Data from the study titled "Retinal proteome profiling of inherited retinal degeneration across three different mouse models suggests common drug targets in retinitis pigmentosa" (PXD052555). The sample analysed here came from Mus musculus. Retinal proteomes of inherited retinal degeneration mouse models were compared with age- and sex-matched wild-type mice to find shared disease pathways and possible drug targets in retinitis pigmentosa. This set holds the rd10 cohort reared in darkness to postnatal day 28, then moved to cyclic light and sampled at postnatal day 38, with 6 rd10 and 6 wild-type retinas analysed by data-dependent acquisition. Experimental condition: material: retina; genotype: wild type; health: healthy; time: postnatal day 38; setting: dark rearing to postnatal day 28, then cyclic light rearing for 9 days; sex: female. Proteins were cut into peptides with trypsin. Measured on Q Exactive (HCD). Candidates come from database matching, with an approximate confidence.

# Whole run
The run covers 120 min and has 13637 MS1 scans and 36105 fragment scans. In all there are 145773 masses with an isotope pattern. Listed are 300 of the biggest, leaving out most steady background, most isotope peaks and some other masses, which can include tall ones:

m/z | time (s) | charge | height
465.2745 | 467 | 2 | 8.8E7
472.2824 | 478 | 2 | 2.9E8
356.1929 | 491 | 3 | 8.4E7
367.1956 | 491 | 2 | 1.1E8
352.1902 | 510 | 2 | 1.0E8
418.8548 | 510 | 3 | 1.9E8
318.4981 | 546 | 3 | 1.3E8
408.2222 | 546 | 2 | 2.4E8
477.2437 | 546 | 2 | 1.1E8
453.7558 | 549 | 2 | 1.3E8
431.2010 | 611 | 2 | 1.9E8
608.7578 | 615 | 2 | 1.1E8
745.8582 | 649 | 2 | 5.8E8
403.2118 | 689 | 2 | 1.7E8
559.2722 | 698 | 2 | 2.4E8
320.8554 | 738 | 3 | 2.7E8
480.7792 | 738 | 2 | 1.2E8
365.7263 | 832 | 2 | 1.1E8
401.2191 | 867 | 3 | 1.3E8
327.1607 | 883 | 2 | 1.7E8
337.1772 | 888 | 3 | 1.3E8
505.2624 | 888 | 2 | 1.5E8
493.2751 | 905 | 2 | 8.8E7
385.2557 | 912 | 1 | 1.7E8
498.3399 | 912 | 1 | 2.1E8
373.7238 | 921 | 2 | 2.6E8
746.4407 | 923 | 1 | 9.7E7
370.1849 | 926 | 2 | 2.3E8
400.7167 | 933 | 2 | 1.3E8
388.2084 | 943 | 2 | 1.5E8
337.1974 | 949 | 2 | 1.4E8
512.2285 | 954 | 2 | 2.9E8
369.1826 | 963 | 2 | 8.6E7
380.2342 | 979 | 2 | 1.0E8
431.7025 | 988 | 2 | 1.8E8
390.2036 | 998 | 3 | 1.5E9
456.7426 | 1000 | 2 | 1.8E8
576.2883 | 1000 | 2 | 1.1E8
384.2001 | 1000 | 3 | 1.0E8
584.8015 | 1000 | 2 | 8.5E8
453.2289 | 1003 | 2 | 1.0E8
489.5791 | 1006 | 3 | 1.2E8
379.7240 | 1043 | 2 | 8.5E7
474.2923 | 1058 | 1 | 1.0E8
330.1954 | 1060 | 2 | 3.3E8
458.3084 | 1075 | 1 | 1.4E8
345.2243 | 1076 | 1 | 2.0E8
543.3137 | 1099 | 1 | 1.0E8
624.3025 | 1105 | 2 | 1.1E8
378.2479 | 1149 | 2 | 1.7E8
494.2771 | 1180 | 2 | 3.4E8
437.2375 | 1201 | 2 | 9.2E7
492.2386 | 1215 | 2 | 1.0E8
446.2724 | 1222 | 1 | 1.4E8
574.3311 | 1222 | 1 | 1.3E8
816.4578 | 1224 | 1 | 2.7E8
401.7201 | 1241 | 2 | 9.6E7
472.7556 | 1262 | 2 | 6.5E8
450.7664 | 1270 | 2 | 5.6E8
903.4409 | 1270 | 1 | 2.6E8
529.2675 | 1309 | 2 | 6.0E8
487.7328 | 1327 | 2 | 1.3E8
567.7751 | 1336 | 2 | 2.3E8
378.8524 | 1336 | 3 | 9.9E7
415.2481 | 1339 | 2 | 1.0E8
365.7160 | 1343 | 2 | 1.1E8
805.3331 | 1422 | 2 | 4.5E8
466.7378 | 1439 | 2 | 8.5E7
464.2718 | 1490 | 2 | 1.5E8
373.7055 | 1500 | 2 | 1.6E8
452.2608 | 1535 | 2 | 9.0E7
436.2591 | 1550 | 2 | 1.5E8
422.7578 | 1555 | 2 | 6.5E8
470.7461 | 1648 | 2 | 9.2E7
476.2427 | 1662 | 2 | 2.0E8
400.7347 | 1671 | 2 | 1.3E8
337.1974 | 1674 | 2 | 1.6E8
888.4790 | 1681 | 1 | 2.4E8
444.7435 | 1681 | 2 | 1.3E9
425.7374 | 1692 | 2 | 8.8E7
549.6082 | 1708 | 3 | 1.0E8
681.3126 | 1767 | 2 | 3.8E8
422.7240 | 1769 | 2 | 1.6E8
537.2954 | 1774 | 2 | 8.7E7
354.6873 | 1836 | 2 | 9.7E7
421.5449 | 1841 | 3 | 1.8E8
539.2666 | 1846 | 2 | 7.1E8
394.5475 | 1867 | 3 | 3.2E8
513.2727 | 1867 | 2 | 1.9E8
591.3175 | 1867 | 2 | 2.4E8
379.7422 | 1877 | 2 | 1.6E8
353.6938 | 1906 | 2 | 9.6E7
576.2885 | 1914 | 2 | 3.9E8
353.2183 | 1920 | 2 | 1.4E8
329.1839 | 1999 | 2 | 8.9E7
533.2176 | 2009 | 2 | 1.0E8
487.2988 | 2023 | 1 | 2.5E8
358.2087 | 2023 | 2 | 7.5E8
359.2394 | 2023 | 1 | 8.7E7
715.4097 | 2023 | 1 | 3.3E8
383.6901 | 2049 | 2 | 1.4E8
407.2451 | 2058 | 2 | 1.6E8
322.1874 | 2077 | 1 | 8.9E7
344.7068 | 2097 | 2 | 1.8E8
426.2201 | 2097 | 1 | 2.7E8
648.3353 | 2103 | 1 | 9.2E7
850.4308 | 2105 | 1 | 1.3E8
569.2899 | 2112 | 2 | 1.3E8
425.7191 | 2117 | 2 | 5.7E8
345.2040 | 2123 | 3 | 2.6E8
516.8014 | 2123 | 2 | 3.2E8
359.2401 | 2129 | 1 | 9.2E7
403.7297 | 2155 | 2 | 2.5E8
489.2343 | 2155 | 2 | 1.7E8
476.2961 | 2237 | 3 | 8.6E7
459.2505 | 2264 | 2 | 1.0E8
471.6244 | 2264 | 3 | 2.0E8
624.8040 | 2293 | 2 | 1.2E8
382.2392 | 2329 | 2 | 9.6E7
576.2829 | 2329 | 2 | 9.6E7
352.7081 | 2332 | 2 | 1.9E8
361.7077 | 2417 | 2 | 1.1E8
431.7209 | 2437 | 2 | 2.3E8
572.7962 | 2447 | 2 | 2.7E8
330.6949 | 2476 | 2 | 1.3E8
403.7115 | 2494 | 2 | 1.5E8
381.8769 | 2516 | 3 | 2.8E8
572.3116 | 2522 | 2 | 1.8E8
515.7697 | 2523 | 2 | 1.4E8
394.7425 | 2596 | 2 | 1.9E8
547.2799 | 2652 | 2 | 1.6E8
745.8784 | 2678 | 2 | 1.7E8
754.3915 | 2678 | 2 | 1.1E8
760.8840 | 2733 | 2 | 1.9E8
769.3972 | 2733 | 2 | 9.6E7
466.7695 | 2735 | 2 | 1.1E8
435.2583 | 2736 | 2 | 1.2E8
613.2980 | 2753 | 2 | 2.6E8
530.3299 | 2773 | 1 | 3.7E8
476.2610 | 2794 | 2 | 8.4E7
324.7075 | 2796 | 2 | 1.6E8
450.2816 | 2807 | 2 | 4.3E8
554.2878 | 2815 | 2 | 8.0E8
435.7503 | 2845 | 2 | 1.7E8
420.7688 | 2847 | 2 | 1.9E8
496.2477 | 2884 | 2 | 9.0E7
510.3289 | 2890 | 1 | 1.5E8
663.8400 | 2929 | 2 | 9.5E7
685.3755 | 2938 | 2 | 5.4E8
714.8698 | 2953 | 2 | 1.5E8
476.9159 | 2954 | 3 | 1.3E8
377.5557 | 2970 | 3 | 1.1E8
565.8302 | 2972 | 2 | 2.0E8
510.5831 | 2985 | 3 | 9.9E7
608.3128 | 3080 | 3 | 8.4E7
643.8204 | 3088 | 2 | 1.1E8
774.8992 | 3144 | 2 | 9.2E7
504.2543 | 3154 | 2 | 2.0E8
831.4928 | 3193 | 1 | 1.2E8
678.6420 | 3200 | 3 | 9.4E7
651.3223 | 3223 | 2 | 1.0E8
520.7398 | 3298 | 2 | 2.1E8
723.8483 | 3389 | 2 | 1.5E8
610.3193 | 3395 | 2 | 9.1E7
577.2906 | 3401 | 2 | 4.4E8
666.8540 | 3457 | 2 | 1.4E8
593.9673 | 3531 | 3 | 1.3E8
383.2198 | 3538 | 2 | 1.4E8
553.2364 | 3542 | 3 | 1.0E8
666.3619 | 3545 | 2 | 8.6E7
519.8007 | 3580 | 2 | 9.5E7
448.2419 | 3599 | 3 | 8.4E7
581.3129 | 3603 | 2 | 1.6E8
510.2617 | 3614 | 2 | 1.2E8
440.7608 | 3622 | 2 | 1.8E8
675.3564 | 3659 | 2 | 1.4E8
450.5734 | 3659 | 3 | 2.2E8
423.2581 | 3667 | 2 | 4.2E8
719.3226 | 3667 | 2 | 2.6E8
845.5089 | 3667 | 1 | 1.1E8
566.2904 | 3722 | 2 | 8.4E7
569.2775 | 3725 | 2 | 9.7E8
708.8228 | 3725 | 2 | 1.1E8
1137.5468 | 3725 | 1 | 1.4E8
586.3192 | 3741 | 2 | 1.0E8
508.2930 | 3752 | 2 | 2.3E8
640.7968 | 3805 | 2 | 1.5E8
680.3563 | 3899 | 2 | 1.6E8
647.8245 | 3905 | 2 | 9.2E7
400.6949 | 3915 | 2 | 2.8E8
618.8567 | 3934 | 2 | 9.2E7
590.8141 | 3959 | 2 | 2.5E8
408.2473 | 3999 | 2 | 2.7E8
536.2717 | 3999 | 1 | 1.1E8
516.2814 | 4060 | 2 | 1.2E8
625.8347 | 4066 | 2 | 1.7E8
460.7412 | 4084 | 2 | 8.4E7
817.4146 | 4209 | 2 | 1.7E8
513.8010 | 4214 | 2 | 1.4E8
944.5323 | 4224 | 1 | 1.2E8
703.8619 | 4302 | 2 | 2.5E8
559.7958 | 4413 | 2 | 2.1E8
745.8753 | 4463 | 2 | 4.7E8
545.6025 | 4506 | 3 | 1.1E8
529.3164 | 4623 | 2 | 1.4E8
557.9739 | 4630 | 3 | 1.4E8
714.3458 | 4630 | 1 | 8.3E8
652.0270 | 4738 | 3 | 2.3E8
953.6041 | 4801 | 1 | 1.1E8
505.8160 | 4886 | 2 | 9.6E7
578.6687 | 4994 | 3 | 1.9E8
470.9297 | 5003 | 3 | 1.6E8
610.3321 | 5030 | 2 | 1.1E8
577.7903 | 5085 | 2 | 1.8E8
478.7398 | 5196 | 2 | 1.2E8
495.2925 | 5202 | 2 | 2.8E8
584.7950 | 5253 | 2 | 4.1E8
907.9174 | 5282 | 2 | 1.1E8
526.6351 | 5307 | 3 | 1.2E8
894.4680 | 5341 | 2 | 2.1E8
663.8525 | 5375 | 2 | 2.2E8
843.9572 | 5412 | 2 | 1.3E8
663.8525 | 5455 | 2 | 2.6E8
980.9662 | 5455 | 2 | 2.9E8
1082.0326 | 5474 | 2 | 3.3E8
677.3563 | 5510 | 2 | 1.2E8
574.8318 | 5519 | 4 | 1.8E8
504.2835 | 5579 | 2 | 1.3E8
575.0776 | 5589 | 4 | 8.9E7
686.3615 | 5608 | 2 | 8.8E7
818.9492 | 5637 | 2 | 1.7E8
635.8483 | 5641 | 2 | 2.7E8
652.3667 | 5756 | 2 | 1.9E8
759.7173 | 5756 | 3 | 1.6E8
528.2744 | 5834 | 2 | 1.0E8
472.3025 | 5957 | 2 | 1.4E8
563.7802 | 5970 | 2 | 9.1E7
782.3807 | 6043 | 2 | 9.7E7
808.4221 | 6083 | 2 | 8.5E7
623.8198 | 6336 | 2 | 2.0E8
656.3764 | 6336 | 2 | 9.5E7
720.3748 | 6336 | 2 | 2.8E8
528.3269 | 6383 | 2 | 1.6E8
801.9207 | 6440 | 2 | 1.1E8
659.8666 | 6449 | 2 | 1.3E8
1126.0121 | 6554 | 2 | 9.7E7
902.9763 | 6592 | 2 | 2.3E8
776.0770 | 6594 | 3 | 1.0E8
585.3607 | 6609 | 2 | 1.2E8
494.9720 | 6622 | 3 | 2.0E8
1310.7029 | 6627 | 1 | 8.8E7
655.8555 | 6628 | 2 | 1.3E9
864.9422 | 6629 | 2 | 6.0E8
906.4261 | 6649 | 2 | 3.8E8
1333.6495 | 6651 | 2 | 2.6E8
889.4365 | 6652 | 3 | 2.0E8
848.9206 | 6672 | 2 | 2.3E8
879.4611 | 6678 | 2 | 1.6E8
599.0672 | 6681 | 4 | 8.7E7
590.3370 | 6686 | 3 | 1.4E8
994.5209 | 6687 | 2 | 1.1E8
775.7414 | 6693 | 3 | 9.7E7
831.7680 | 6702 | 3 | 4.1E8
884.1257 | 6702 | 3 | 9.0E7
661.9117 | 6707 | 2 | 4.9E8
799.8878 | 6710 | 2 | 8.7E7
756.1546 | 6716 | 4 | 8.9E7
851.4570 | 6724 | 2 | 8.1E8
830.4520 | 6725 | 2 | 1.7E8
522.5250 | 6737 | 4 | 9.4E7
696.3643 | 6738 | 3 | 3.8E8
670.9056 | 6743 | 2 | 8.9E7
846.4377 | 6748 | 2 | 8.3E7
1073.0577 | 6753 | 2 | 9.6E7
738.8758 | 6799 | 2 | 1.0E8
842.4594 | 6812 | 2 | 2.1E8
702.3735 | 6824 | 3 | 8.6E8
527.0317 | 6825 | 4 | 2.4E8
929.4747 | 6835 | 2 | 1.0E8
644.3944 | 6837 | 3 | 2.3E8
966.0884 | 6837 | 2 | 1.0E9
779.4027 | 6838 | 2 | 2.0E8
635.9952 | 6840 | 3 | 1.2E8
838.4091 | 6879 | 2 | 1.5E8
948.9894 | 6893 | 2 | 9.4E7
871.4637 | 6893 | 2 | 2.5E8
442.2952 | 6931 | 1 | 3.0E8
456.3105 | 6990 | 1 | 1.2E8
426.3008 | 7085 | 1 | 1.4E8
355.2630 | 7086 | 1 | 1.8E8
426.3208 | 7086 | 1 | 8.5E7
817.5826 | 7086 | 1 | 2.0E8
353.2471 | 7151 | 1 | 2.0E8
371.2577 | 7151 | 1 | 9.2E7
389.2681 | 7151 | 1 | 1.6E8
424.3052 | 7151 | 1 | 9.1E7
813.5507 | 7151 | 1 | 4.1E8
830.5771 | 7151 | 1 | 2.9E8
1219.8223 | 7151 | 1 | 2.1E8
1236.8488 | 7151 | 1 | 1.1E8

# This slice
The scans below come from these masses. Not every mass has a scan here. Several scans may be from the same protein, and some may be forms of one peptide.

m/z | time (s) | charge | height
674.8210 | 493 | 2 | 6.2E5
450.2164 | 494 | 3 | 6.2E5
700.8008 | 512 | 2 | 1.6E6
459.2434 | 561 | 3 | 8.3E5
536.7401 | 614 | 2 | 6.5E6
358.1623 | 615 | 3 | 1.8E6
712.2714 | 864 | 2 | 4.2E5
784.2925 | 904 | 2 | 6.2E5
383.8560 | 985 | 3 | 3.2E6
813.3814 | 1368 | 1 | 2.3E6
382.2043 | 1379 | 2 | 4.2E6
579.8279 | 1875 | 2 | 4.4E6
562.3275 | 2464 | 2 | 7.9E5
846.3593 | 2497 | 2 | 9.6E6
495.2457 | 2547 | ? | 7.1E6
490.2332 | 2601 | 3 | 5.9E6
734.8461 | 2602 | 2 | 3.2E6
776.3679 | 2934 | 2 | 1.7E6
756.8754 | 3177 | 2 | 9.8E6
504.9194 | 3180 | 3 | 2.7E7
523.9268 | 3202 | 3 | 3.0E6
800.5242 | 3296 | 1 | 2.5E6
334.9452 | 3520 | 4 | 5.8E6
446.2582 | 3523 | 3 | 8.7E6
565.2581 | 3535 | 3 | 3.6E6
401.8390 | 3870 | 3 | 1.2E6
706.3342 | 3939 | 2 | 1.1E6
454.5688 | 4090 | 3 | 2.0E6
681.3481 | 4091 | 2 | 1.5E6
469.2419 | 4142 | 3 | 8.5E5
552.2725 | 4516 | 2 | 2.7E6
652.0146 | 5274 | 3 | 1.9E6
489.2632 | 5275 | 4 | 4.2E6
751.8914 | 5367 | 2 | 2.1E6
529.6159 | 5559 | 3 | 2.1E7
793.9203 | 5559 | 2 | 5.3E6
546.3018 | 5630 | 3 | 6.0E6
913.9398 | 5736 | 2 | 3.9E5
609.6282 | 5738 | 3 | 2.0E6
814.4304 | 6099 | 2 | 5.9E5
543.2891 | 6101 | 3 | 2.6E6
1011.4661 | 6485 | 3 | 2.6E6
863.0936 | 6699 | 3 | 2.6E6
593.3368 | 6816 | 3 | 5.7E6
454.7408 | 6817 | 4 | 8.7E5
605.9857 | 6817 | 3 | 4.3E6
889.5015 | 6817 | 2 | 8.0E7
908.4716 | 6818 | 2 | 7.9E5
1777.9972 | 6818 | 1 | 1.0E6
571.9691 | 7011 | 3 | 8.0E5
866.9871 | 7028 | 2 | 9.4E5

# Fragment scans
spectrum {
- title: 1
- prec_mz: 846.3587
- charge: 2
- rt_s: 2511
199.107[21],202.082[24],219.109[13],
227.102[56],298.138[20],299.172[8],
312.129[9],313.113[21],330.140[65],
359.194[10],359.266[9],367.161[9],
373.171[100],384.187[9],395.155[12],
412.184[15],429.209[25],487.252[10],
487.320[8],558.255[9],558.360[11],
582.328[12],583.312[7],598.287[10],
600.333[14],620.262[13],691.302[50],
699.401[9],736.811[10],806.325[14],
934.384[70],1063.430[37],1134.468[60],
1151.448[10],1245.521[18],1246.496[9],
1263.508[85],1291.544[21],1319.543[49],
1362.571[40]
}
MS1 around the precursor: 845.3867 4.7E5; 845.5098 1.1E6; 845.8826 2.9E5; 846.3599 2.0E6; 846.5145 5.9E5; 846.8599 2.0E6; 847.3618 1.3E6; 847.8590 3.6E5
Potential peptides:
* SNQVEAEGADAGPAPEAG with a sodium ion in place of a proton (+21.982 Da); the site is not settled (confidence 90%)
Labelled peaks:
199.11 int PE-CO
202.08 b2
227.10 int PE
298.14 int APE
312.13 b3-H2O
313.11 b3-NH3
330.14 b3
373.17 y4
412.18 b4-NH3
429.21 b4
558.26 b5
598.29 y7
806.33 y9
934.38 y11
1063.43 y12
1134.47 y13
1151.45 b12
1263.51 y14
1291.54 a14
1319.54 b14
1362.57 y15

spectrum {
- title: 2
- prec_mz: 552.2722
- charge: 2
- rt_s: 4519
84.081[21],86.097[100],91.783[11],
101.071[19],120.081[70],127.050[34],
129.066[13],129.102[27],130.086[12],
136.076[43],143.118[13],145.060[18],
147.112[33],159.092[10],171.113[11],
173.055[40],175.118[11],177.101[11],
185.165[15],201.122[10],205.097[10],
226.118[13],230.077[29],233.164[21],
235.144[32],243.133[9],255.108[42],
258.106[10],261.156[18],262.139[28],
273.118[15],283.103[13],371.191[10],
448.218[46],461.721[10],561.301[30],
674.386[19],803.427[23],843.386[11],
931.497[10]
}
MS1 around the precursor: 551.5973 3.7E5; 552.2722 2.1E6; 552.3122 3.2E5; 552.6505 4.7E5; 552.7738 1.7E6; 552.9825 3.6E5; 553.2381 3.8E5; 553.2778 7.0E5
Potential peptides:
* GDGAELIWDK (confidence 99%)
Labelled peaks:
84.08 K-NH3 immonium
86.10 L/I immonium
101.07 int GA-CO
129.07 int GA
129.10 y1-H2O
130.09 y1-NH3
145.06 a2
147.11 y1
159.09 W immonium
173.06 b2
230.08 b3
243.13 int EL
258.11 int GAE
262.14 y2
283.10 b4-H2O
371.19 int GAEL
448.22 y3
561.30 y4
674.39 y5
803.43 y6

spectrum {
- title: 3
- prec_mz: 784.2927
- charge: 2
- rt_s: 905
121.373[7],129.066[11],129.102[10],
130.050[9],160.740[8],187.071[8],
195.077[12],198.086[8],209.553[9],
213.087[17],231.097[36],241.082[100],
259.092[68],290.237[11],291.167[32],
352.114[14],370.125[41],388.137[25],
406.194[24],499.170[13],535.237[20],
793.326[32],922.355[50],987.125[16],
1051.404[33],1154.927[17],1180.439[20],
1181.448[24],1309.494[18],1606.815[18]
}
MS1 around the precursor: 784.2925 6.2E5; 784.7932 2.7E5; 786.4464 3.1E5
Potential peptides:
* EEEEEEEEEDGSK (confidence 99%)
Labelled peaks:
129.10 y1-H2O
231.10 a2
241.08 b2-H2O
259.09 b2
291.17 y3
370.13 b3-H2O
388.14 b3
406.19 y4
499.17 b4-H2O
535.24 y5
793.33 y7
922.36 y8
1051.40 y9
1180.44 y10
1181.45 y10 iso1
1309.49 y11

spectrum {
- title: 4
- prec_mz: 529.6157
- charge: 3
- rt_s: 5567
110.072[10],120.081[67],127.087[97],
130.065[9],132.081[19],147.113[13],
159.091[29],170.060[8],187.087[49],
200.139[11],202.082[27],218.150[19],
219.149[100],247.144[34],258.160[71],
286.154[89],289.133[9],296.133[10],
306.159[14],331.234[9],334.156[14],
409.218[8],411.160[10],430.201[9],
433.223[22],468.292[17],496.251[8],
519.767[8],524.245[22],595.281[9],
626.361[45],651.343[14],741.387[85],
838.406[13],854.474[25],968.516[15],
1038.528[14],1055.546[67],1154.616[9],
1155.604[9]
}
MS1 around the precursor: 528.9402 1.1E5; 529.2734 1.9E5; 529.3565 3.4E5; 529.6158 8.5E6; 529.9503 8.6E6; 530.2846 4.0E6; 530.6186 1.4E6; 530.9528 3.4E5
Potential peptides:
* VWFVSNIDGTHIAK (confidence 99%)
Labelled peaks:
110.07 H immonium
120.08 F immonium
147.11 y1
159.09 W immonium
200.14 y2-H2O
202.08 int SN
218.15 y2
219.15 int FV-CO
247.14 int FV
258.16 a2
286.15 b2
296.13 int GTH
306.16 int WF-CO
331.23 y3
334.16 int WF
409.22 int GTHI
411.16 int DGTH
433.22 b3
468.29 y4
519.77 y10-NH3++
626.36 y6
651.34 y12++
741.39 y7
854.47 y8
968.52 y9
1038.53 y10-NH3
1055.55 y10
1154.62 y11

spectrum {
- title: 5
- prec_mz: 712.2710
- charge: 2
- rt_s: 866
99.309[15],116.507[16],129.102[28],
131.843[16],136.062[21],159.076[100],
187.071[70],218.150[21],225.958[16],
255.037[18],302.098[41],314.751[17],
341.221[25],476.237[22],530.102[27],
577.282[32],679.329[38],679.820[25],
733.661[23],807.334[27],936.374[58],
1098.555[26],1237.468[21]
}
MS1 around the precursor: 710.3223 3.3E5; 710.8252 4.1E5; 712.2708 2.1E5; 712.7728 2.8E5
Potential peptides:
* DADGEEDDTEEAK (confidence 99%)
Labelled peaks:
129.10 y1-H2O
159.08 a2
187.07 b2
218.15 y2
302.10 b3
476.24 y4
577.28 y5
807.33 y7
936.37 y8
1237.47 y11

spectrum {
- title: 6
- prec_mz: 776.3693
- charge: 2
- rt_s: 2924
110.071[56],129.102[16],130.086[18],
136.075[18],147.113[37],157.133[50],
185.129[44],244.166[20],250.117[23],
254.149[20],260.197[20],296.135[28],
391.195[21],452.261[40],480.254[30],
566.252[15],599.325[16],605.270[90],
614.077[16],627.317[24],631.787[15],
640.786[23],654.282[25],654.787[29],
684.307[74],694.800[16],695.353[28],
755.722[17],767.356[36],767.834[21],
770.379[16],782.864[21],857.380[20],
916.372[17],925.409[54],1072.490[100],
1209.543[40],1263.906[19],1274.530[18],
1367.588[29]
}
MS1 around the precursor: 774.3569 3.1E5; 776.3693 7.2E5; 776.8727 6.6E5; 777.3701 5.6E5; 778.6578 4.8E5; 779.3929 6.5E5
Potential peptides:
* AISAHFDDSSSSSLK (confidence 99%)
Labelled peaks:
110.07 H immonium
129.10 y1-H2O
130.09 y1-NH3
147.11 y1
157.13 a2
185.13 b2
244.17 a3
254.15 b3-H2O
260.20 y2
296.14 int SAH
452.26 a5
480.25 b5
599.33 a6
605.27 y11++
627.32 b6
631.79 y12-H2O++
640.79 y12++
684.31 y13++
695.35 y7
767.36 prec-H2O++
857.38 b8
925.41 y9
1072.49 y10
1209.54 y11
1274.53 b13-H2O
1367.59 y13

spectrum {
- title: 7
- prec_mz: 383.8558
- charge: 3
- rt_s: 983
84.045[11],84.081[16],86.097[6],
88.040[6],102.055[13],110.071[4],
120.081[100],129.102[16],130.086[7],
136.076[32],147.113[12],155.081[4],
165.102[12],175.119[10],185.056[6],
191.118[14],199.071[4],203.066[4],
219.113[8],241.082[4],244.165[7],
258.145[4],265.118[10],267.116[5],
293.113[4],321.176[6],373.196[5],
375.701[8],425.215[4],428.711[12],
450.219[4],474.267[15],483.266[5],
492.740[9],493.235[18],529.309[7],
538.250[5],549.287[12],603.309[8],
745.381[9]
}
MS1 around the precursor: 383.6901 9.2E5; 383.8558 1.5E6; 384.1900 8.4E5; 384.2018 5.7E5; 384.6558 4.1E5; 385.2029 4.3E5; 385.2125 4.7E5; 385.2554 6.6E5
Potential peptides:
* FQESEERPK (confidence 99%)
Labelled peaks:
84.05 E-H2O immonium
84.08 K-NH3 immonium
102.06 E immonium
120.08 F immonium
129.10 y1-H2O
130.09 y1-NH3
147.11 y1
244.17 y2
373.20 y6++
428.71 y7-H2O++
492.74 y8-H2O++
493.24 y8-NH3++
529.31 y4
745.38 y6

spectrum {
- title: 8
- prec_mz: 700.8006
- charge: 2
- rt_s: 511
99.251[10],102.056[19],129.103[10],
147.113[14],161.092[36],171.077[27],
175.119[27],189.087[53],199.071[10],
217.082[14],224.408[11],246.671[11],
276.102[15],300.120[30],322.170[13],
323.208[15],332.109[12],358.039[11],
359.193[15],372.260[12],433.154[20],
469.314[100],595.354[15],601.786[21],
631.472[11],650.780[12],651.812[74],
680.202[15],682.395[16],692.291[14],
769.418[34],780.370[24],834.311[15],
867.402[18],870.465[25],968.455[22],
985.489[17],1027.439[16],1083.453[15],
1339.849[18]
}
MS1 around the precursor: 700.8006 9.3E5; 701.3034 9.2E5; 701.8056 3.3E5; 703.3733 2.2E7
Potential peptides:
* TSEDTSSGS[+79.9663]PPKK (confidence 98%)
Labelled peaks:
102.06 E immonium
129.10 y1-H2O
147.11 y1
161.09 a2
171.08 b2-H2O
189.09 b2
199.07 int SE-H2O
217.08 int SE
300.12 b3-H2O
323.21 int PPK
332.11 int SED
372.26 y3
433.15 b4
469.31 y4
595.35 y6-H3PO4
651.81 prec-H3PO4++
682.40 y7-H3PO4
692.29 prec-NH3++
769.42 y8-H3PO4
780.37 y7
834.31 b9-H3PO4
867.40 y8
870.47 y9-H3PO4
968.46 y9
985.49 y10-H3PO4
1083.45 y10

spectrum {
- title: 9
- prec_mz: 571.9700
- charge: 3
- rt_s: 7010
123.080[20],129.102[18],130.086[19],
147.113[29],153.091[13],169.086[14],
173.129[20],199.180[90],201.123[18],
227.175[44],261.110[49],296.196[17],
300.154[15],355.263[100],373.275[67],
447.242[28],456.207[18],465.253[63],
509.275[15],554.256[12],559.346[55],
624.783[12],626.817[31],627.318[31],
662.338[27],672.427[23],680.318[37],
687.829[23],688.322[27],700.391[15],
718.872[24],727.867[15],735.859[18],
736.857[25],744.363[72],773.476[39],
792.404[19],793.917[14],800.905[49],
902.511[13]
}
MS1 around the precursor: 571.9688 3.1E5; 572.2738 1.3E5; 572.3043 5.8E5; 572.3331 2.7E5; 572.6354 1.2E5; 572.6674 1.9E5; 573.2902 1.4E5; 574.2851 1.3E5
Potential peptides:
* ILLANFLAQTEALMK with a calcium ion in place of two protons (+37.947 Da) (unlocalised) (confidence 25%)
* something else (confidence 75%)
Labelled peaks:
129.10 y1-H2O
130.09 y1-NH3
147.11 y1
199.18 a2
227.18 b2
687.83 y12++
744.36 y13++
800.91 y14++

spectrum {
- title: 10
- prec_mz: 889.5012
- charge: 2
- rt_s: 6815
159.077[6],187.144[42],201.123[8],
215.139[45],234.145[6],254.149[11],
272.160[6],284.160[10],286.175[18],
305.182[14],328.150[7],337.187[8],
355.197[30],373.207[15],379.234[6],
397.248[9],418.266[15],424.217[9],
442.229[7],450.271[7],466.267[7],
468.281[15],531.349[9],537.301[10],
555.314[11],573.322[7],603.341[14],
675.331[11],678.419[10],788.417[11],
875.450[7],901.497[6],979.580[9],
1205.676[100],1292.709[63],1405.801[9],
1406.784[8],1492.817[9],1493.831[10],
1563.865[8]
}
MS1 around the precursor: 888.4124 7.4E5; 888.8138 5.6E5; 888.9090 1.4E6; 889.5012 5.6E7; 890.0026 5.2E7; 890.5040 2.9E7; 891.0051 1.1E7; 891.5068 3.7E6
Potential peptides:
* TLASLSPETSLFIIASK (confidence 99%)
Labelled peaks:
159.08 int AS
187.14 a2
201.12 int SL
215.14 b2
234.15 y2
254.15 int LAS-H2O
272.16 int LAS
286.18 b3
305.18 y3
328.15 int PET
355.20 b4-H2O
373.21 b4
418.27 y4
468.28 b5-H2O
531.35 y5
555.31 b6-H2O
573.32 b6
603.34 y11++
675.33 int PETSLF
678.42 y6
979.58 y9
1205.68 y11
1292.71 y12
1405.80 y13
1492.82 y14
1493.83 y14 iso1
1563.87 y15

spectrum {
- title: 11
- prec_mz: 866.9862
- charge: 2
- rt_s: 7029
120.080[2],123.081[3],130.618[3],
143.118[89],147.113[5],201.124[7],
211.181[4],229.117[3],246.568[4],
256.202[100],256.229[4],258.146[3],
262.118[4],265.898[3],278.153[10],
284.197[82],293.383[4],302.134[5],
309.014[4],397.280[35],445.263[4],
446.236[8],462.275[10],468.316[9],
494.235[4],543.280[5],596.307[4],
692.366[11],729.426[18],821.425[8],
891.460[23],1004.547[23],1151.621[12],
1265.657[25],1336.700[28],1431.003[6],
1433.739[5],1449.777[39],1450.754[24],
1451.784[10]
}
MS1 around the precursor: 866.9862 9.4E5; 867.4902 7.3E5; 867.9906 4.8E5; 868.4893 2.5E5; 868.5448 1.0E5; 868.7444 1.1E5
Potential peptides:
* [+57.0215]-ILLANFLAQTEALMK (confidence 70%)
* something else (confidence 30%)
Labelled peaks:
120.08 F immonium
143.12 a1
147.11 y1
256.20 a2
262.12 int NF
278.15 y2
284.20 b2
302.13 int TEA
397.28 b3
446.24 y8++
462.28 y4
468.32 b4
692.37 y6
729.43 b6
891.46 y8
1004.55 y9
1151.62 y10
1265.66 y11
1336.70 y12
1449.78 y13

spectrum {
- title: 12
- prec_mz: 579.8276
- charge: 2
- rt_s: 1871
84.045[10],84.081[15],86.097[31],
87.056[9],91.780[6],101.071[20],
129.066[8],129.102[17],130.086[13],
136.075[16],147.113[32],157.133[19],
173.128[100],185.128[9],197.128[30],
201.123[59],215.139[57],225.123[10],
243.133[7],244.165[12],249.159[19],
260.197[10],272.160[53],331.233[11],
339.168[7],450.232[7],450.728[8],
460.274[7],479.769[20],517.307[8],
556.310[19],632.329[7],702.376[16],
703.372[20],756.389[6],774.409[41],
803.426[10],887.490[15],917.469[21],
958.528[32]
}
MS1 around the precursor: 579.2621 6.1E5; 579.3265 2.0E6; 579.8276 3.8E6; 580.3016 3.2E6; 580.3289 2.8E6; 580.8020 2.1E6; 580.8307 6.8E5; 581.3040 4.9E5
Potential peptides:
* TVAIAADRVDK (confidence 99%)
Labelled peaks:
84.08 K-NH3 immonium
86.10 L/I immonium
129.10 y1-H2O
130.09 y1-NH3
147.11 y1
157.13 int AI-CO
173.13 a2
185.13 int AI
201.12 b2
244.17 a3
272.16 b3
479.77 y9++
517.31 y4
632.33 y5
703.37 y6
774.41 y7
887.49 y8
958.53 y9
Looks chimeric with: EINTNQEALK [z=2] - b2 243.13, y2 260.20, y3 331.23, y4 460.27, y6 702.38, y7 803.43, y8 917.47

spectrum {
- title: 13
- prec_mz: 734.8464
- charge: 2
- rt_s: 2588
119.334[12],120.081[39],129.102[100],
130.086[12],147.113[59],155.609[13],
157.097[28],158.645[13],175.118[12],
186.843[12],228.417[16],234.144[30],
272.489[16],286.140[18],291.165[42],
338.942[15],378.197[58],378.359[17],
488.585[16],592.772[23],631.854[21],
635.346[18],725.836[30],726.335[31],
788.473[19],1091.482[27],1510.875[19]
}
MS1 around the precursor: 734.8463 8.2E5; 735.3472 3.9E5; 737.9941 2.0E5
Potential peptides:
* GVEAARDNMFSGSK (confidence 90%)
Labelled peaks:
120.08 F immonium
129.10 a2
130.09 y1-NH3
147.11 y1
157.10 b2
234.14 y2
286.14 b3
291.17 y3
378.20 y4
725.84 prec-H2O++
726.34 prec-NH3++
1091.48 b10

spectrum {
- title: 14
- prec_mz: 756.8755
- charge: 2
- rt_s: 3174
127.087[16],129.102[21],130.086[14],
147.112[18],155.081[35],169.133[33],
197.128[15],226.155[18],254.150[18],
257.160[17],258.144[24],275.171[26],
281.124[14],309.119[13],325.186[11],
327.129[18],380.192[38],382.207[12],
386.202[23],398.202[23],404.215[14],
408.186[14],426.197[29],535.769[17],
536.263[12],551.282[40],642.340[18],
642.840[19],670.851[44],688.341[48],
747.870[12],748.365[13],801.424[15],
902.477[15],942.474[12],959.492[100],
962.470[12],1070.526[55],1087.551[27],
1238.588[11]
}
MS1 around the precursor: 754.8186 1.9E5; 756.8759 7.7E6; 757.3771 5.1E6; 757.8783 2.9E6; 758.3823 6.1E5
Potential peptides:
* GDGPVQGTIHFEQK (confidence 99%)
Labelled peaks:
127.09 int GP-CO
129.10 y1-H2O
130.09 y1-NH3
147.11 y1
155.08 int GP
169.13 int PV-CO
197.13 int PV
254.15 int GPV
257.16 y2-H2O
258.14 y2-NH3
275.17 y2
309.12 b4-H2O
325.19 int PVQ
327.13 b4
382.21 int GPVQ
386.20 y3-H2O
398.20 a5
404.22 y3
408.19 b5-H2O
426.20 b5
535.77 y9-NH3++
551.28 y4
642.34 y11++
642.84 y11++ iso1
670.85 y12++
688.34 y5
747.87 prec-H2O++
748.37 prec-NH3++
801.42 y6
902.48 y7
942.47 y8-NH3
959.49 y8
962.47 b10
1070.53 y9-NH3
1087.55 y9
1238.59 b12

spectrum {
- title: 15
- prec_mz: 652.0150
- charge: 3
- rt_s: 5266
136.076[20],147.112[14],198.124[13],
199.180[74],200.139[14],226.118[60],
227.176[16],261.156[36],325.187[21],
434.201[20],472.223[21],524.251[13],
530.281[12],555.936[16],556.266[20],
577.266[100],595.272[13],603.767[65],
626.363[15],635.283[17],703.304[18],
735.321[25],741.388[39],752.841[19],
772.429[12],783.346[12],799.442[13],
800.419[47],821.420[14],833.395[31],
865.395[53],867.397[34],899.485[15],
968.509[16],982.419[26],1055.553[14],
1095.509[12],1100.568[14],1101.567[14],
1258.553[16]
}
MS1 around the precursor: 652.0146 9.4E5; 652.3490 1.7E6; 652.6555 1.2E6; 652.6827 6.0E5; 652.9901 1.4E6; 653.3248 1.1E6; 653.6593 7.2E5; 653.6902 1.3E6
Relative to scan 4, this peptide measures about 367.20 Da heavier. Recurring here: that scan's y1, y6, y7, y9 and y10. Moved by the same mass: scan 4's b3 to 800.42 (b7 here).
Potential peptides:
* GGPRVWFVSNIDGTHIAK (confidence 90%)
Labelled peaks:
147.11 y1
200.14 y2-H2O
626.36 y6
741.39 y7
772.43 a7
800.42 b7
899.49 b8
968.51 y9
1055.55 y10
1100.57 b10
1101.57 b10 iso1

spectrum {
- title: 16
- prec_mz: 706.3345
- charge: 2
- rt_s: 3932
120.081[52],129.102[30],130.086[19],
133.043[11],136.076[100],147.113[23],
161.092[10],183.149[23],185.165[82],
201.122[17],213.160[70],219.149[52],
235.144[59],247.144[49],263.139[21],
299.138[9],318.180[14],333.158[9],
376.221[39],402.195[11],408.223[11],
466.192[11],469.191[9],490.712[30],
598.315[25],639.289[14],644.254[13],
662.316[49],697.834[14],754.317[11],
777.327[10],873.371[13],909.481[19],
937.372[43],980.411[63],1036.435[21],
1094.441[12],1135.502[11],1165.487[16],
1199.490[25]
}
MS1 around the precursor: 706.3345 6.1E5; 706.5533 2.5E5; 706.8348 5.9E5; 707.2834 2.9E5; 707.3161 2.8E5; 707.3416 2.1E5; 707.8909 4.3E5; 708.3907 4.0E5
Potential peptides:
* LVYVC[+57.0215]DPVM[+15.9949]GDK (confidence 99%)
Labelled peaks:
129.10 y1-H2O
130.09 y1-NH3
133.04 C(cam) immonium
136.08 Y immonium
147.11 y1
185.17 a2
213.16 b2
235.14 int VY-CO
263.14 int VY
376.22 b3
402.20 y4-CH4SO
466.19 y4
469.19 y8++
598.32 y6-CH4SO
662.32 y6
873.37 y8-CH4SO
937.37 y8
1036.44 y9
1135.50 y10-CH4SO
1199.49 y10

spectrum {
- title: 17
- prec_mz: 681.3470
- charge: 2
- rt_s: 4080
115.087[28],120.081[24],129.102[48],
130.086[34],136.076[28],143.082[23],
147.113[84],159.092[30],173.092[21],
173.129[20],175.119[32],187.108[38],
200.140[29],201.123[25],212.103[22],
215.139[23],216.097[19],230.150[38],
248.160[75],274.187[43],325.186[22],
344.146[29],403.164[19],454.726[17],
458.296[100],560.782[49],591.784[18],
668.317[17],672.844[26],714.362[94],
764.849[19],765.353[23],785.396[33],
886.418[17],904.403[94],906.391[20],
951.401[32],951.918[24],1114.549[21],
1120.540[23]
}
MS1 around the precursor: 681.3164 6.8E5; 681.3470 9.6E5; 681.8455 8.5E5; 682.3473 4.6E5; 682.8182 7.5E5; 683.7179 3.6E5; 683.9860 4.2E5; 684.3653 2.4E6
Potential peptides:
* EC[+57.0215]LVMRDPLTK (confidence 90%)
Labelled peaks:
129.10 y1-H2O
130.09 y1-NH3
147.11 y1
230.15 y2-H2O
248.16 y2
403.16 b3
458.30 y4
672.84 prec-NH3++
904.40 b7
1114.55 b9

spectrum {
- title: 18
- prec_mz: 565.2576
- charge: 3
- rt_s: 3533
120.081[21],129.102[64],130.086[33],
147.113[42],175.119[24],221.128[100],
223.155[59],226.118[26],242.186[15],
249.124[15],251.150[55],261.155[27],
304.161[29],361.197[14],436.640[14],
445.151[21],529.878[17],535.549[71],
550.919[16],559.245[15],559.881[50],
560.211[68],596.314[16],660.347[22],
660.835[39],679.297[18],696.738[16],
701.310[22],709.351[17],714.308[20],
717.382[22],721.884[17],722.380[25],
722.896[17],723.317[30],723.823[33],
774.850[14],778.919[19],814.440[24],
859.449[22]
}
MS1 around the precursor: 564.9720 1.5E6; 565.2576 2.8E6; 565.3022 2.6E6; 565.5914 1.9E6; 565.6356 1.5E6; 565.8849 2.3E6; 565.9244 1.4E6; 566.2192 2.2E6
Potential peptides: not identified

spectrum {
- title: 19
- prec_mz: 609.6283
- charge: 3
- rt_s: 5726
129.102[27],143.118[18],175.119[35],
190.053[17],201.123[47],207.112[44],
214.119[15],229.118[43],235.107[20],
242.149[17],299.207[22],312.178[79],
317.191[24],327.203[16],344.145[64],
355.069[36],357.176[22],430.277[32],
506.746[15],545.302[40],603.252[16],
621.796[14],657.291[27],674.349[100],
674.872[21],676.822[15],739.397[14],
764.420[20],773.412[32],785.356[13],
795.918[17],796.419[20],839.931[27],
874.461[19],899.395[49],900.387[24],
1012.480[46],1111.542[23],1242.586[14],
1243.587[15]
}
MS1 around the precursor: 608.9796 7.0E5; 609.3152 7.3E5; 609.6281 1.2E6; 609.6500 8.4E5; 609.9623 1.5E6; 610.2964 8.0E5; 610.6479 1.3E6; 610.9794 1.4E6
Potential peptides:
* IDDLQMVLNQTEDHR (confidence 99%)
Labelled peaks:
175.12 y1
201.12 a2
229.12 b2
242.15 int LQ
312.18 y2
327.20 int VLN
344.15 b3
357.18 int DLQ
506.75 y8++
621.80 y10++
657.29 y5
676.82 y11-H2O++
785.36 y6
899.40 y7
1012.48 y8
1111.54 y9
1242.59 y10
1243.59 y10 iso1

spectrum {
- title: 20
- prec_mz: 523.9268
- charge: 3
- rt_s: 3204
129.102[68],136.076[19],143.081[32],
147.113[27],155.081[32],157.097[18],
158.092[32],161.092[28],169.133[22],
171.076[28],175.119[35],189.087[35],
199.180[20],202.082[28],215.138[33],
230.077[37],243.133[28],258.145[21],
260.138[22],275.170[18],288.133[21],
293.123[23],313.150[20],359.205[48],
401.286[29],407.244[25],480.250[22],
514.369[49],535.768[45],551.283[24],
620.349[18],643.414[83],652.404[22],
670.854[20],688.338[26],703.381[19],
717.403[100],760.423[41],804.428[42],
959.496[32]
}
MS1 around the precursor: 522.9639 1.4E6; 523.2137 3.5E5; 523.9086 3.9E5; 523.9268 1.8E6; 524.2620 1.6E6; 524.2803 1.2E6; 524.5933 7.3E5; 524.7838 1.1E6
Potential peptides:
* [+57.0215]-GDGPVQGTIHFEQK (confidence 30%)
* something else (confidence 70%)
Labelled peaks:
129.10 y1-H2O
147.11 y1
202.08 a2
230.08 b2
258.15 y2-NH3
275.17 y2
480.25 y8++
535.77 y9-NH3++
551.28 y4
670.85 y12++
688.34 y5
959.50 y8

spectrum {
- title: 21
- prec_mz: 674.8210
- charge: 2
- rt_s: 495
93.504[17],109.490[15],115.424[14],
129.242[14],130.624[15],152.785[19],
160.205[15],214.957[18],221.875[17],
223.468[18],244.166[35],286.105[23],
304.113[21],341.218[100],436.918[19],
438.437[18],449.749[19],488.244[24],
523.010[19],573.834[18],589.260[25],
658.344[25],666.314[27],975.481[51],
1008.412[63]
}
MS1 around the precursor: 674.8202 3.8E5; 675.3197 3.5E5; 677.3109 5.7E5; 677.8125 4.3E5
Potential peptides:
* RTSEDTSSGSPPK (confidence 90%)
Labelled peaks:
244.17 y2
286.11 int DTS-H2O
304.11 int DTS
341.22 y3
589.26 b5
666.31 prec-NH3++
1008.41 b10

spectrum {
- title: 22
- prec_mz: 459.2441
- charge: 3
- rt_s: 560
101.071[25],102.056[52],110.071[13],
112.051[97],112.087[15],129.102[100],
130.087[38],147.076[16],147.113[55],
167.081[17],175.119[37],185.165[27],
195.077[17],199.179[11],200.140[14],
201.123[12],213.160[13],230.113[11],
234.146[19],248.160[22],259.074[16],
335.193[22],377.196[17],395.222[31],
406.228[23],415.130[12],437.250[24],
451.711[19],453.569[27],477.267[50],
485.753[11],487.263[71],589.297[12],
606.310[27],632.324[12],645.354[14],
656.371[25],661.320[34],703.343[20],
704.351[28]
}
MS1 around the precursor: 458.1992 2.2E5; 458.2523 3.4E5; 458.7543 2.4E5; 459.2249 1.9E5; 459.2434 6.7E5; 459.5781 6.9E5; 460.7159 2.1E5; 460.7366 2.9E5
Potential peptides:
* RKLEENEAASTK (confidence 99%)
Labelled peaks:
102.06 E immonium
112.09 R-NH3 immonium
129.10 y1-H2O
130.09 y1-NH3
147.11 y1
230.11 int AAS
248.16 y2
335.19 y3
377.20 b6-NH3++
406.23 y4
453.57 prec-NH3+++
477.27 y5
485.75 b8++
606.31 y6
656.37 b5

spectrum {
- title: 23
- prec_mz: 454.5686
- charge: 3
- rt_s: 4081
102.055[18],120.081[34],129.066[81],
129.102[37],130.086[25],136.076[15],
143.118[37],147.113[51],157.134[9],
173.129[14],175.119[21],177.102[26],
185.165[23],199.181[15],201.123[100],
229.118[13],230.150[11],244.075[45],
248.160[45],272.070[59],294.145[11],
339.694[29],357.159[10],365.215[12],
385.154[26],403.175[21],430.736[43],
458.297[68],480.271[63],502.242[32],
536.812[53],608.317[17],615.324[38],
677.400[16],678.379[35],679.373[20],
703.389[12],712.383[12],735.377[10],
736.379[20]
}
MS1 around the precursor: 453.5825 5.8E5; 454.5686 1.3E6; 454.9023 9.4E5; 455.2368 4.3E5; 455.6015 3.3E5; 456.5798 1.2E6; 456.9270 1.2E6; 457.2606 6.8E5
The same neutral mass as scan 17, at another charge and at about the same time. Shared peaks include that scan's y1, y2 and y4.
Potential peptides:
* EC[+57.0215]LVMRDPLTK (confidence 99%)
Labelled peaks:
102.06 a1
129.10 y1-H2O
130.09 y1-NH3
147.11 y1
230.15 y2-H2O
248.16 y2
272.07 b2-H2O
365.22 y6++
385.15 b3-H2O
403.18 int MRD
430.74 y7++
458.30 y4
480.27 y8++
502.24 int VMRD
536.81 y9++
608.32 y10-NH3++

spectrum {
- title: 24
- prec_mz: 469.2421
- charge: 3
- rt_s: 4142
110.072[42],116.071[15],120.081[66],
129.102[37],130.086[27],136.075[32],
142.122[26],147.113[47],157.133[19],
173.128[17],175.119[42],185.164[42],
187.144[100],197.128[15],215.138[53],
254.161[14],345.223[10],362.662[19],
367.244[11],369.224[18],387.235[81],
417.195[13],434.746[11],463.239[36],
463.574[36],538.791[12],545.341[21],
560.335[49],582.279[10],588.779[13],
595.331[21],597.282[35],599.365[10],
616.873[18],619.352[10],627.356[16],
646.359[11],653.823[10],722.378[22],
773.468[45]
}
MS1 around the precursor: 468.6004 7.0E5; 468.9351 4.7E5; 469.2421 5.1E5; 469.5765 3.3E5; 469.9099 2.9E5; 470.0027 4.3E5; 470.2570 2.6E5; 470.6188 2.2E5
Potential peptides:
* VISLSGEHSIIGR and a calcium ion in place of two protons (+37.947 Da), position not fixed by the fragments (confidence 40%)
* something else (confidence 60%)
Labelled peaks:
110.07 H immonium
175.12 y1
185.16 a2
345.22 y3
463.24 prec-H2O+++
463.57 prec-H2O+++ iso1
545.34 y5
597.28 y11++
653.82 y12++

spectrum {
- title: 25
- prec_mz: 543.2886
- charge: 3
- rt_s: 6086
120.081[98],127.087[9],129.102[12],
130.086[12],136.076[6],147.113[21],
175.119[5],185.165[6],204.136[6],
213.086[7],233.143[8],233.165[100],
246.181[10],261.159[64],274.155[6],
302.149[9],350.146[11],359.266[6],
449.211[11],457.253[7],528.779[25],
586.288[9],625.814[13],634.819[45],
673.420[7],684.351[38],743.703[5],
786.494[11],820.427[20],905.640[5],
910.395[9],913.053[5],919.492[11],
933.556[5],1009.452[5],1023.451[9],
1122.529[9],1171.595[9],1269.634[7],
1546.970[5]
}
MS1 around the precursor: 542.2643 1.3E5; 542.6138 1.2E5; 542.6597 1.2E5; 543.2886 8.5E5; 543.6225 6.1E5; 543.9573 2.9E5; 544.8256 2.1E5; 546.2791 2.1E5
Potential peptides:
* FLVPDHVNMSELVK (confidence 99%)
Labelled peaks:
120.08 F immonium
129.10 y1-H2O
130.09 y1-NH3
147.11 y1
213.09 int PD
233.17 a2
246.18 y2
261.16 b2
350.15 int PDH
359.27 y3
449.21 int VPDH
528.78 y9++
586.29 y10++
625.81 y11-H2O++
634.82 y11++
684.35 y12++
820.43 y7
919.49 y8

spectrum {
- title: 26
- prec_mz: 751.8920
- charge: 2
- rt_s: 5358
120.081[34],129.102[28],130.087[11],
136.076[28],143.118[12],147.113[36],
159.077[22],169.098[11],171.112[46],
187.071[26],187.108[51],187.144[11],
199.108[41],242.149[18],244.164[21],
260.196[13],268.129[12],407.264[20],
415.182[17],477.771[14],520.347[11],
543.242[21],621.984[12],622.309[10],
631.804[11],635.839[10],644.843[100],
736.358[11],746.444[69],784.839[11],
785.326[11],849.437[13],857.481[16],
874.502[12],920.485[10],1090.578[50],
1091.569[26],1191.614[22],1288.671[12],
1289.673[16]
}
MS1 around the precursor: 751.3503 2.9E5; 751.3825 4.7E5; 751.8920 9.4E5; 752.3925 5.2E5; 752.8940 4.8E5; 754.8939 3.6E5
Potential peptides:
* DVPTSEQPELFLK (confidence 99%)
Labelled peaks:
120.08 F immonium
129.10 y1-H2O
130.09 y1-NH3
147.11 y1
171.11 int PT-CO
187.11 a2
199.11 int PT
260.20 y2
407.26 y3
415.18 int PTSE
520.35 y4
543.24 int PTSEQ
635.84 y11-H2O++
644.84 y11++
746.44 y6
857.48 y7-NH3
874.50 y7
1090.58 y9
1191.61 y10
1288.67 y11
1289.67 y11 iso1

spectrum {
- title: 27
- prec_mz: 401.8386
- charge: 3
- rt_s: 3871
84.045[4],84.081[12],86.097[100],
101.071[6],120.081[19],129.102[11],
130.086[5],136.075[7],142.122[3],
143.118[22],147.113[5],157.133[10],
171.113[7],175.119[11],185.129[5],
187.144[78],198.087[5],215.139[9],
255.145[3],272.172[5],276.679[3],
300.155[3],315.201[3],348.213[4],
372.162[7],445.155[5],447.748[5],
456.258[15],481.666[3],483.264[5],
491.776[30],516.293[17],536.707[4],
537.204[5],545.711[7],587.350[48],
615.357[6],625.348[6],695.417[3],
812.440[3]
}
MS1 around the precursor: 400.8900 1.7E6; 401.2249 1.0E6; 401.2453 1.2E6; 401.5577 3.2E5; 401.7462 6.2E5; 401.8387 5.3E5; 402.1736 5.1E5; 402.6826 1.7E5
Potential peptides: no peptide assigned

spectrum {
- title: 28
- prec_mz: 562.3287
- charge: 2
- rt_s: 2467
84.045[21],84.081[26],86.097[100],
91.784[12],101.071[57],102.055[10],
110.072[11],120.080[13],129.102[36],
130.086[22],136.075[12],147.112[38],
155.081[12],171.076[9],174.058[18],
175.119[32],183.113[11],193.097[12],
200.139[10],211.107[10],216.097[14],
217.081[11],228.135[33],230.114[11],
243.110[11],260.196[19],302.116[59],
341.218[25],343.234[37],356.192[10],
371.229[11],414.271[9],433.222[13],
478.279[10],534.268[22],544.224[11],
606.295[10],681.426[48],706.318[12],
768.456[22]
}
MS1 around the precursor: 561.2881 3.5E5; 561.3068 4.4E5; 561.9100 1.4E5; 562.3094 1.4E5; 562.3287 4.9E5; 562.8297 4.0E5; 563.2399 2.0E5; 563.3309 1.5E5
Potential peptides:
* LNQSPGLAPVK (confidence 99%)
Labelled peaks:
84.05 Q-NH3 immonium
84.08 K-NH3 immonium
86.10 L/I immonium
101.07 Q immonium
129.10 y1-H2O
130.09 y1-NH3
147.11 y1
155.08 int PG
200.14 a2
211.11 b2-NH3
216.10 int QS
228.14 b2
243.11 int NQ
341.22 y7++
343.23 y3
356.19 b3
414.27 y4
681.43 y7
768.46 y8

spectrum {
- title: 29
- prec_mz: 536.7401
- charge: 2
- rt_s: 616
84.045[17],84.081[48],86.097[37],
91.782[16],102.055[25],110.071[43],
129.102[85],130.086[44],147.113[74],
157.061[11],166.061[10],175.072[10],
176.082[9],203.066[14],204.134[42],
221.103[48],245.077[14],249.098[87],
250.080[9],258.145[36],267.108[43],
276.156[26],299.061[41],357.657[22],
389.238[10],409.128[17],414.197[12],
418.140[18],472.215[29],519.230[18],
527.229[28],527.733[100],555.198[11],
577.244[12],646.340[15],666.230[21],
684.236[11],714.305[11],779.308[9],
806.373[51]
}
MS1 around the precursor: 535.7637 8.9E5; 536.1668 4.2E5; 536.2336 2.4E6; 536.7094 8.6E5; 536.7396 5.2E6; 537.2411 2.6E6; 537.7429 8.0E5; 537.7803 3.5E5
Potential peptides:
* EHC[+57.0215]EQLEK (confidence 99%)
Labelled peaks:
84.05 E-H2O immonium
84.08 K-NH3 immonium
86.10 L/I immonium
102.06 a1
110.07 H immonium
129.10 y1-H2O
130.09 y1-NH3
147.11 y1
249.10 b2-H2O
258.15 y2-H2O
267.11 b2
276.16 y2
389.24 y3
409.13 b3-H2O
418.14 int C[+57.0215]EQ
472.22 y7++
527.73 prec-H2O++
555.20 int HC[+57.0215]EQ
646.34 y5
666.23 b5-H2O
684.24 b5
779.31 b6-H2O
806.37 y6

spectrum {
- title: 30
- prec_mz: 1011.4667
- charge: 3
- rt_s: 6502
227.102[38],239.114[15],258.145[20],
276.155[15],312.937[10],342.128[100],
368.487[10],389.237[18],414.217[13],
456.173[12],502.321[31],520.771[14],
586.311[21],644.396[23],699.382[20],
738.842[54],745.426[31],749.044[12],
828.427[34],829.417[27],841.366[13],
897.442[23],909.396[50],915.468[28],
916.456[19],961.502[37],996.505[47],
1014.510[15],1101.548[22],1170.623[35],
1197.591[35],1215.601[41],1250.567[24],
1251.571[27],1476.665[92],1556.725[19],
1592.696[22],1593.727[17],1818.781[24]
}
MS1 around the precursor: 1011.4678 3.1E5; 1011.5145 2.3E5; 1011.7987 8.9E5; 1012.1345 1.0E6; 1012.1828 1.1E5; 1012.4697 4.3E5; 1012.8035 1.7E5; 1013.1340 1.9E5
Potential peptides:
* YLHTALESVSNPEDPEC[+57.0215]ESEGWLLEK (confidence 99%)
Labelled peaks:
227.10 int PE
239.11 int HT
258.15 y2-H2O
276.16 y2
342.13 int PED
389.24 y3
414.22 b3
456.17 int NPED
502.32 y4
699.38 b6
738.84 y12++
745.43 y6
828.43 b7
897.44 b8-H2O
909.40 y15++
915.47 b8
961.50 y8
996.51 b9-H2O
1014.51 b9
1101.55 b10
1197.59 b11-H2O
1215.60 b11
1250.57 y10
1251.57 y10 iso1
1476.67 y12
1556.73 b14

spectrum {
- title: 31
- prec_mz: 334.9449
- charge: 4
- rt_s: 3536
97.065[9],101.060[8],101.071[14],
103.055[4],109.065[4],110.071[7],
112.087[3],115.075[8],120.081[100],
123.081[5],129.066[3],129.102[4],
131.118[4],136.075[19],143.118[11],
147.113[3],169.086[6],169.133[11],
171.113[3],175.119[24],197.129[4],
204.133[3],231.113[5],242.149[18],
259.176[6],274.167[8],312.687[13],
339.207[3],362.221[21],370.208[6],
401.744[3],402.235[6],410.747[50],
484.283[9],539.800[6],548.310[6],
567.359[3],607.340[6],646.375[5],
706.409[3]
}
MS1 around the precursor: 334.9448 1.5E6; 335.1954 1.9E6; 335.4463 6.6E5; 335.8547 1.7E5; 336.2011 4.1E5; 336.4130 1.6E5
Potential peptides:
* AGLQFPVGRVHR (confidence 99%)
Labelled peaks:
101.07 a2
110.07 H immonium
112.09 R-NH3 immonium
120.08 F immonium
129.07 b2
143.12 int GL-CO
169.13 int PV-CO
171.11 int GL
175.12 y1
197.13 int PV
242.15 b3
274.17 y7+++
312.69 y5++
362.22 y6++
370.21 b4
402.24 y7-NH3++
410.75 y7++
484.28 y8++
539.80 y9-NH3++
548.31 y9++
607.34 y5-NH3
646.38 int PVGRVH
706.41 y6-NH3

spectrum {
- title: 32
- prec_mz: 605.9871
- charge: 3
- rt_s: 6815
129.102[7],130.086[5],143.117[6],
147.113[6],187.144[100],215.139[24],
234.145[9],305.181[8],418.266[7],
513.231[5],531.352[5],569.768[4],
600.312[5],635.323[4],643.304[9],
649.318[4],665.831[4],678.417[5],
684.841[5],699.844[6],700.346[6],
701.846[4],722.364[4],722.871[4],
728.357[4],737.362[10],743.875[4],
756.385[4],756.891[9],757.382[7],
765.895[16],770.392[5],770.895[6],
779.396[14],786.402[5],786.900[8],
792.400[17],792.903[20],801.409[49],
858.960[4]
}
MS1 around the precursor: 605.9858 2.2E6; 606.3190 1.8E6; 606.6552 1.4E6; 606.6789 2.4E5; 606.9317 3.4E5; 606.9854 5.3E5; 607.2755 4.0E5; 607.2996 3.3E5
Compared with scan 10, the neutral mass is about 37.95 Da heavier. Shared peaks include scan 10's b2, y2, y3, y4, y5 and y6.
Potential peptides:
* TLASLSPETSLFIIASK and a potassium ion in place of a proton (+37.956 Da), position not fixed by the fragments (confidence 90%)
Labelled peaks:
129.10 y1-H2O
130.09 y1-NH3
147.11 y1
187.14 a2
215.14 b2
234.15 y2
305.18 y3
418.27 y4
531.35 y5
600.31 prec-NH3+++
665.83 y12++
678.42 y6
756.89 y14-H2O++
757.38 y14-NH3++
765.90 y14++
792.40 y15-H2O++
792.90 y15-NH3++
801.41 y15++

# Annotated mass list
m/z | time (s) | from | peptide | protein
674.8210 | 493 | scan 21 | RTSEDTSSGSPPK | Api5
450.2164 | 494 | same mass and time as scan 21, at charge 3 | RTSEDTSSGSPPK | Api5
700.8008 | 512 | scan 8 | TSEDTSSGS[+79.9663]PPKK | Api5
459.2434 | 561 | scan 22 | RKLEENEAASTK | Uba2
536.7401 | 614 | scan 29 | EHC[+57.0215]EQLEK | Uqcrh
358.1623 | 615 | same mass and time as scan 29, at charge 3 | EHC[+57.0215]EQLEK | Uqcrh
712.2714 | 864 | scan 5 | DADGEEDDTEEAK | Aqr
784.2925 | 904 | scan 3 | EEEEEEEEEDGSK | Adnp
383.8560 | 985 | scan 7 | FQESEERPK | Hspa4
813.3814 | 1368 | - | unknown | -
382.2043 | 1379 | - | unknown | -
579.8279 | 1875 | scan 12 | TVAIAADRVDK | Obp1a
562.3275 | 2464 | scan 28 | LNQSPGLAPVK | Adnp
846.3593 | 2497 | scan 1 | SNQVEAEGADAGPAPEAG plus a sodium ion in place of a proton (+21.982 Da), site not determined | Prph2
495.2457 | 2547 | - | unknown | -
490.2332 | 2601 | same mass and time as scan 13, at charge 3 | GVEAARDNMFSGSK | Gpi
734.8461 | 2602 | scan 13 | GVEAARDNMFSGSK | Gpi
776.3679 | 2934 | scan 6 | AISAHFDDSSSSSLK | Macroh2a2
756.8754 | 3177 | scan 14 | GDGPVQGTIHFEQK | Sod1
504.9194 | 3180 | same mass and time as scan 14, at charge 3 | GDGPVQGTIHFEQK | Sod1
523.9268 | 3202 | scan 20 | [+57.0215]-GDGPVQGTIHFEQK (only a guess) | Sod1, if the peptide is right
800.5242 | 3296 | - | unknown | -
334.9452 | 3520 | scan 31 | AGLQFPVGRVHR | H2ax (or a close relative)
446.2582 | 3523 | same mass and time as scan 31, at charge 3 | AGLQFPVGRVHR | H2ax (or a close relative)
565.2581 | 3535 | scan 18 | unknown | -
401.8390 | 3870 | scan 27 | unknown | -
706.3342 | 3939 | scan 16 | LVYVC[+57.0215]DPVM[+15.9949]GDK | Pdxk
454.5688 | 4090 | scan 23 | EC[+57.0215]LVMRDPLTK | Msi1
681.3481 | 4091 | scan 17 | EC[+57.0215]LVMRDPLTK | Msi1
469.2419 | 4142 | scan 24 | VISLSGEHSIIGR with a calcium ion in place of two protons (+37.947 Da); the site is not settled (only a guess) | Sod1, if the peptide is right
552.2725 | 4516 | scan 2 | GDGAELIWDK | Uba2
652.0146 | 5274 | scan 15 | GGPRVWFVSNIDGTHIAK | Gpi
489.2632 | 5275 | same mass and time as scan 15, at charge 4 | GGPRVWFVSNIDGTHIAK | Gpi
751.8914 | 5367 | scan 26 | DVPTSEQPELFLK | Ppp2r5e
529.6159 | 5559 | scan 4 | VWFVSNIDGTHIAK | Gpi
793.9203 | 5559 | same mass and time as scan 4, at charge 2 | VWFVSNIDGTHIAK | Gpi
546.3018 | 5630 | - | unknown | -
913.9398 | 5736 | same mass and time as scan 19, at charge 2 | IDDLQMVLNQTEDHR | Atp6v0a1
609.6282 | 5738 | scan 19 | IDDLQMVLNQTEDHR | Atp6v0a1
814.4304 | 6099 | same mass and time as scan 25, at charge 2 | FLVPDHVNMSELVK | Map1lc3a
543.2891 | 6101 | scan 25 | FLVPDHVNMSELVK | Map1lc3a
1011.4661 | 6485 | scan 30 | YLHTALESVSNPEDPEC[+57.0215]ESEGWLLEK | Prph2
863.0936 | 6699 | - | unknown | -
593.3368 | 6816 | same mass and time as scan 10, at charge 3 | TLASLSPETSLFIIASK | Gpi
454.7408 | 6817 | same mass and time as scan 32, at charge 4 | TLASLSPETSLFIIASK, carrying a potassium ion in place of a proton (+37.956 Da) at an undetermined site | Gpi
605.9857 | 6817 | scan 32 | TLASLSPETSLFIIASK with a potassium ion in place of a proton (+37.956 Da) (unlocalised) | Gpi
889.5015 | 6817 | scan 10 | TLASLSPETSLFIIASK | Gpi
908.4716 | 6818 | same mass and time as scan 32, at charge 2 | TLASLSPETSLFIIASK plus a potassium ion in place of a proton (+37.956 Da), site not determined | Gpi
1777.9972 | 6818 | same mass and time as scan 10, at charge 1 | TLASLSPETSLFIIASK | Gpi
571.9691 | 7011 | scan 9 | ILLANFLAQTEALMK and a calcium ion in place of two protons (+37.947 Da), position not fixed by the fragments (only a guess) | Gpi, if the peptide is right
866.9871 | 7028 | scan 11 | [+57.0215]-ILLANFLAQTEALMK (uncertain) | Gpi, if the peptide is right

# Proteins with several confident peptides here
- Scans 1 and 30: 2 peptides of Peripherin-2 (Prph2, P15499). These scans cover residues 285-310 and 329-346 of its 346 residues.
- Scans 2 and 22: 2 peptides of SUMO-activating enzyme subunit 2 (Uba2, Q9Z1F9). These scans cover residues 335-344 and 610-621 of its 638 residues.
- Scans 3 and 28: 2 peptides of Activity-dependent neuroprotector homeobox protein (Adnp, Q9Z103). These scans cover residues 705-715 and 929-941 of its 1108 residues.
- Scans 4, 10, 13, 15 and 32: 4 peptides of Glucose-6-phosphate isomerase (Gpi, P06745). These scans cover residues 76-89 and 177-211 of its 558 residues. Scans 9 and 11 may belong here too.
- Scans 8 and 21: 2 peptides of Apoptosis inhibitor 5 (Api5, O35841). These scans cover residues 455-468 of its 504 residues.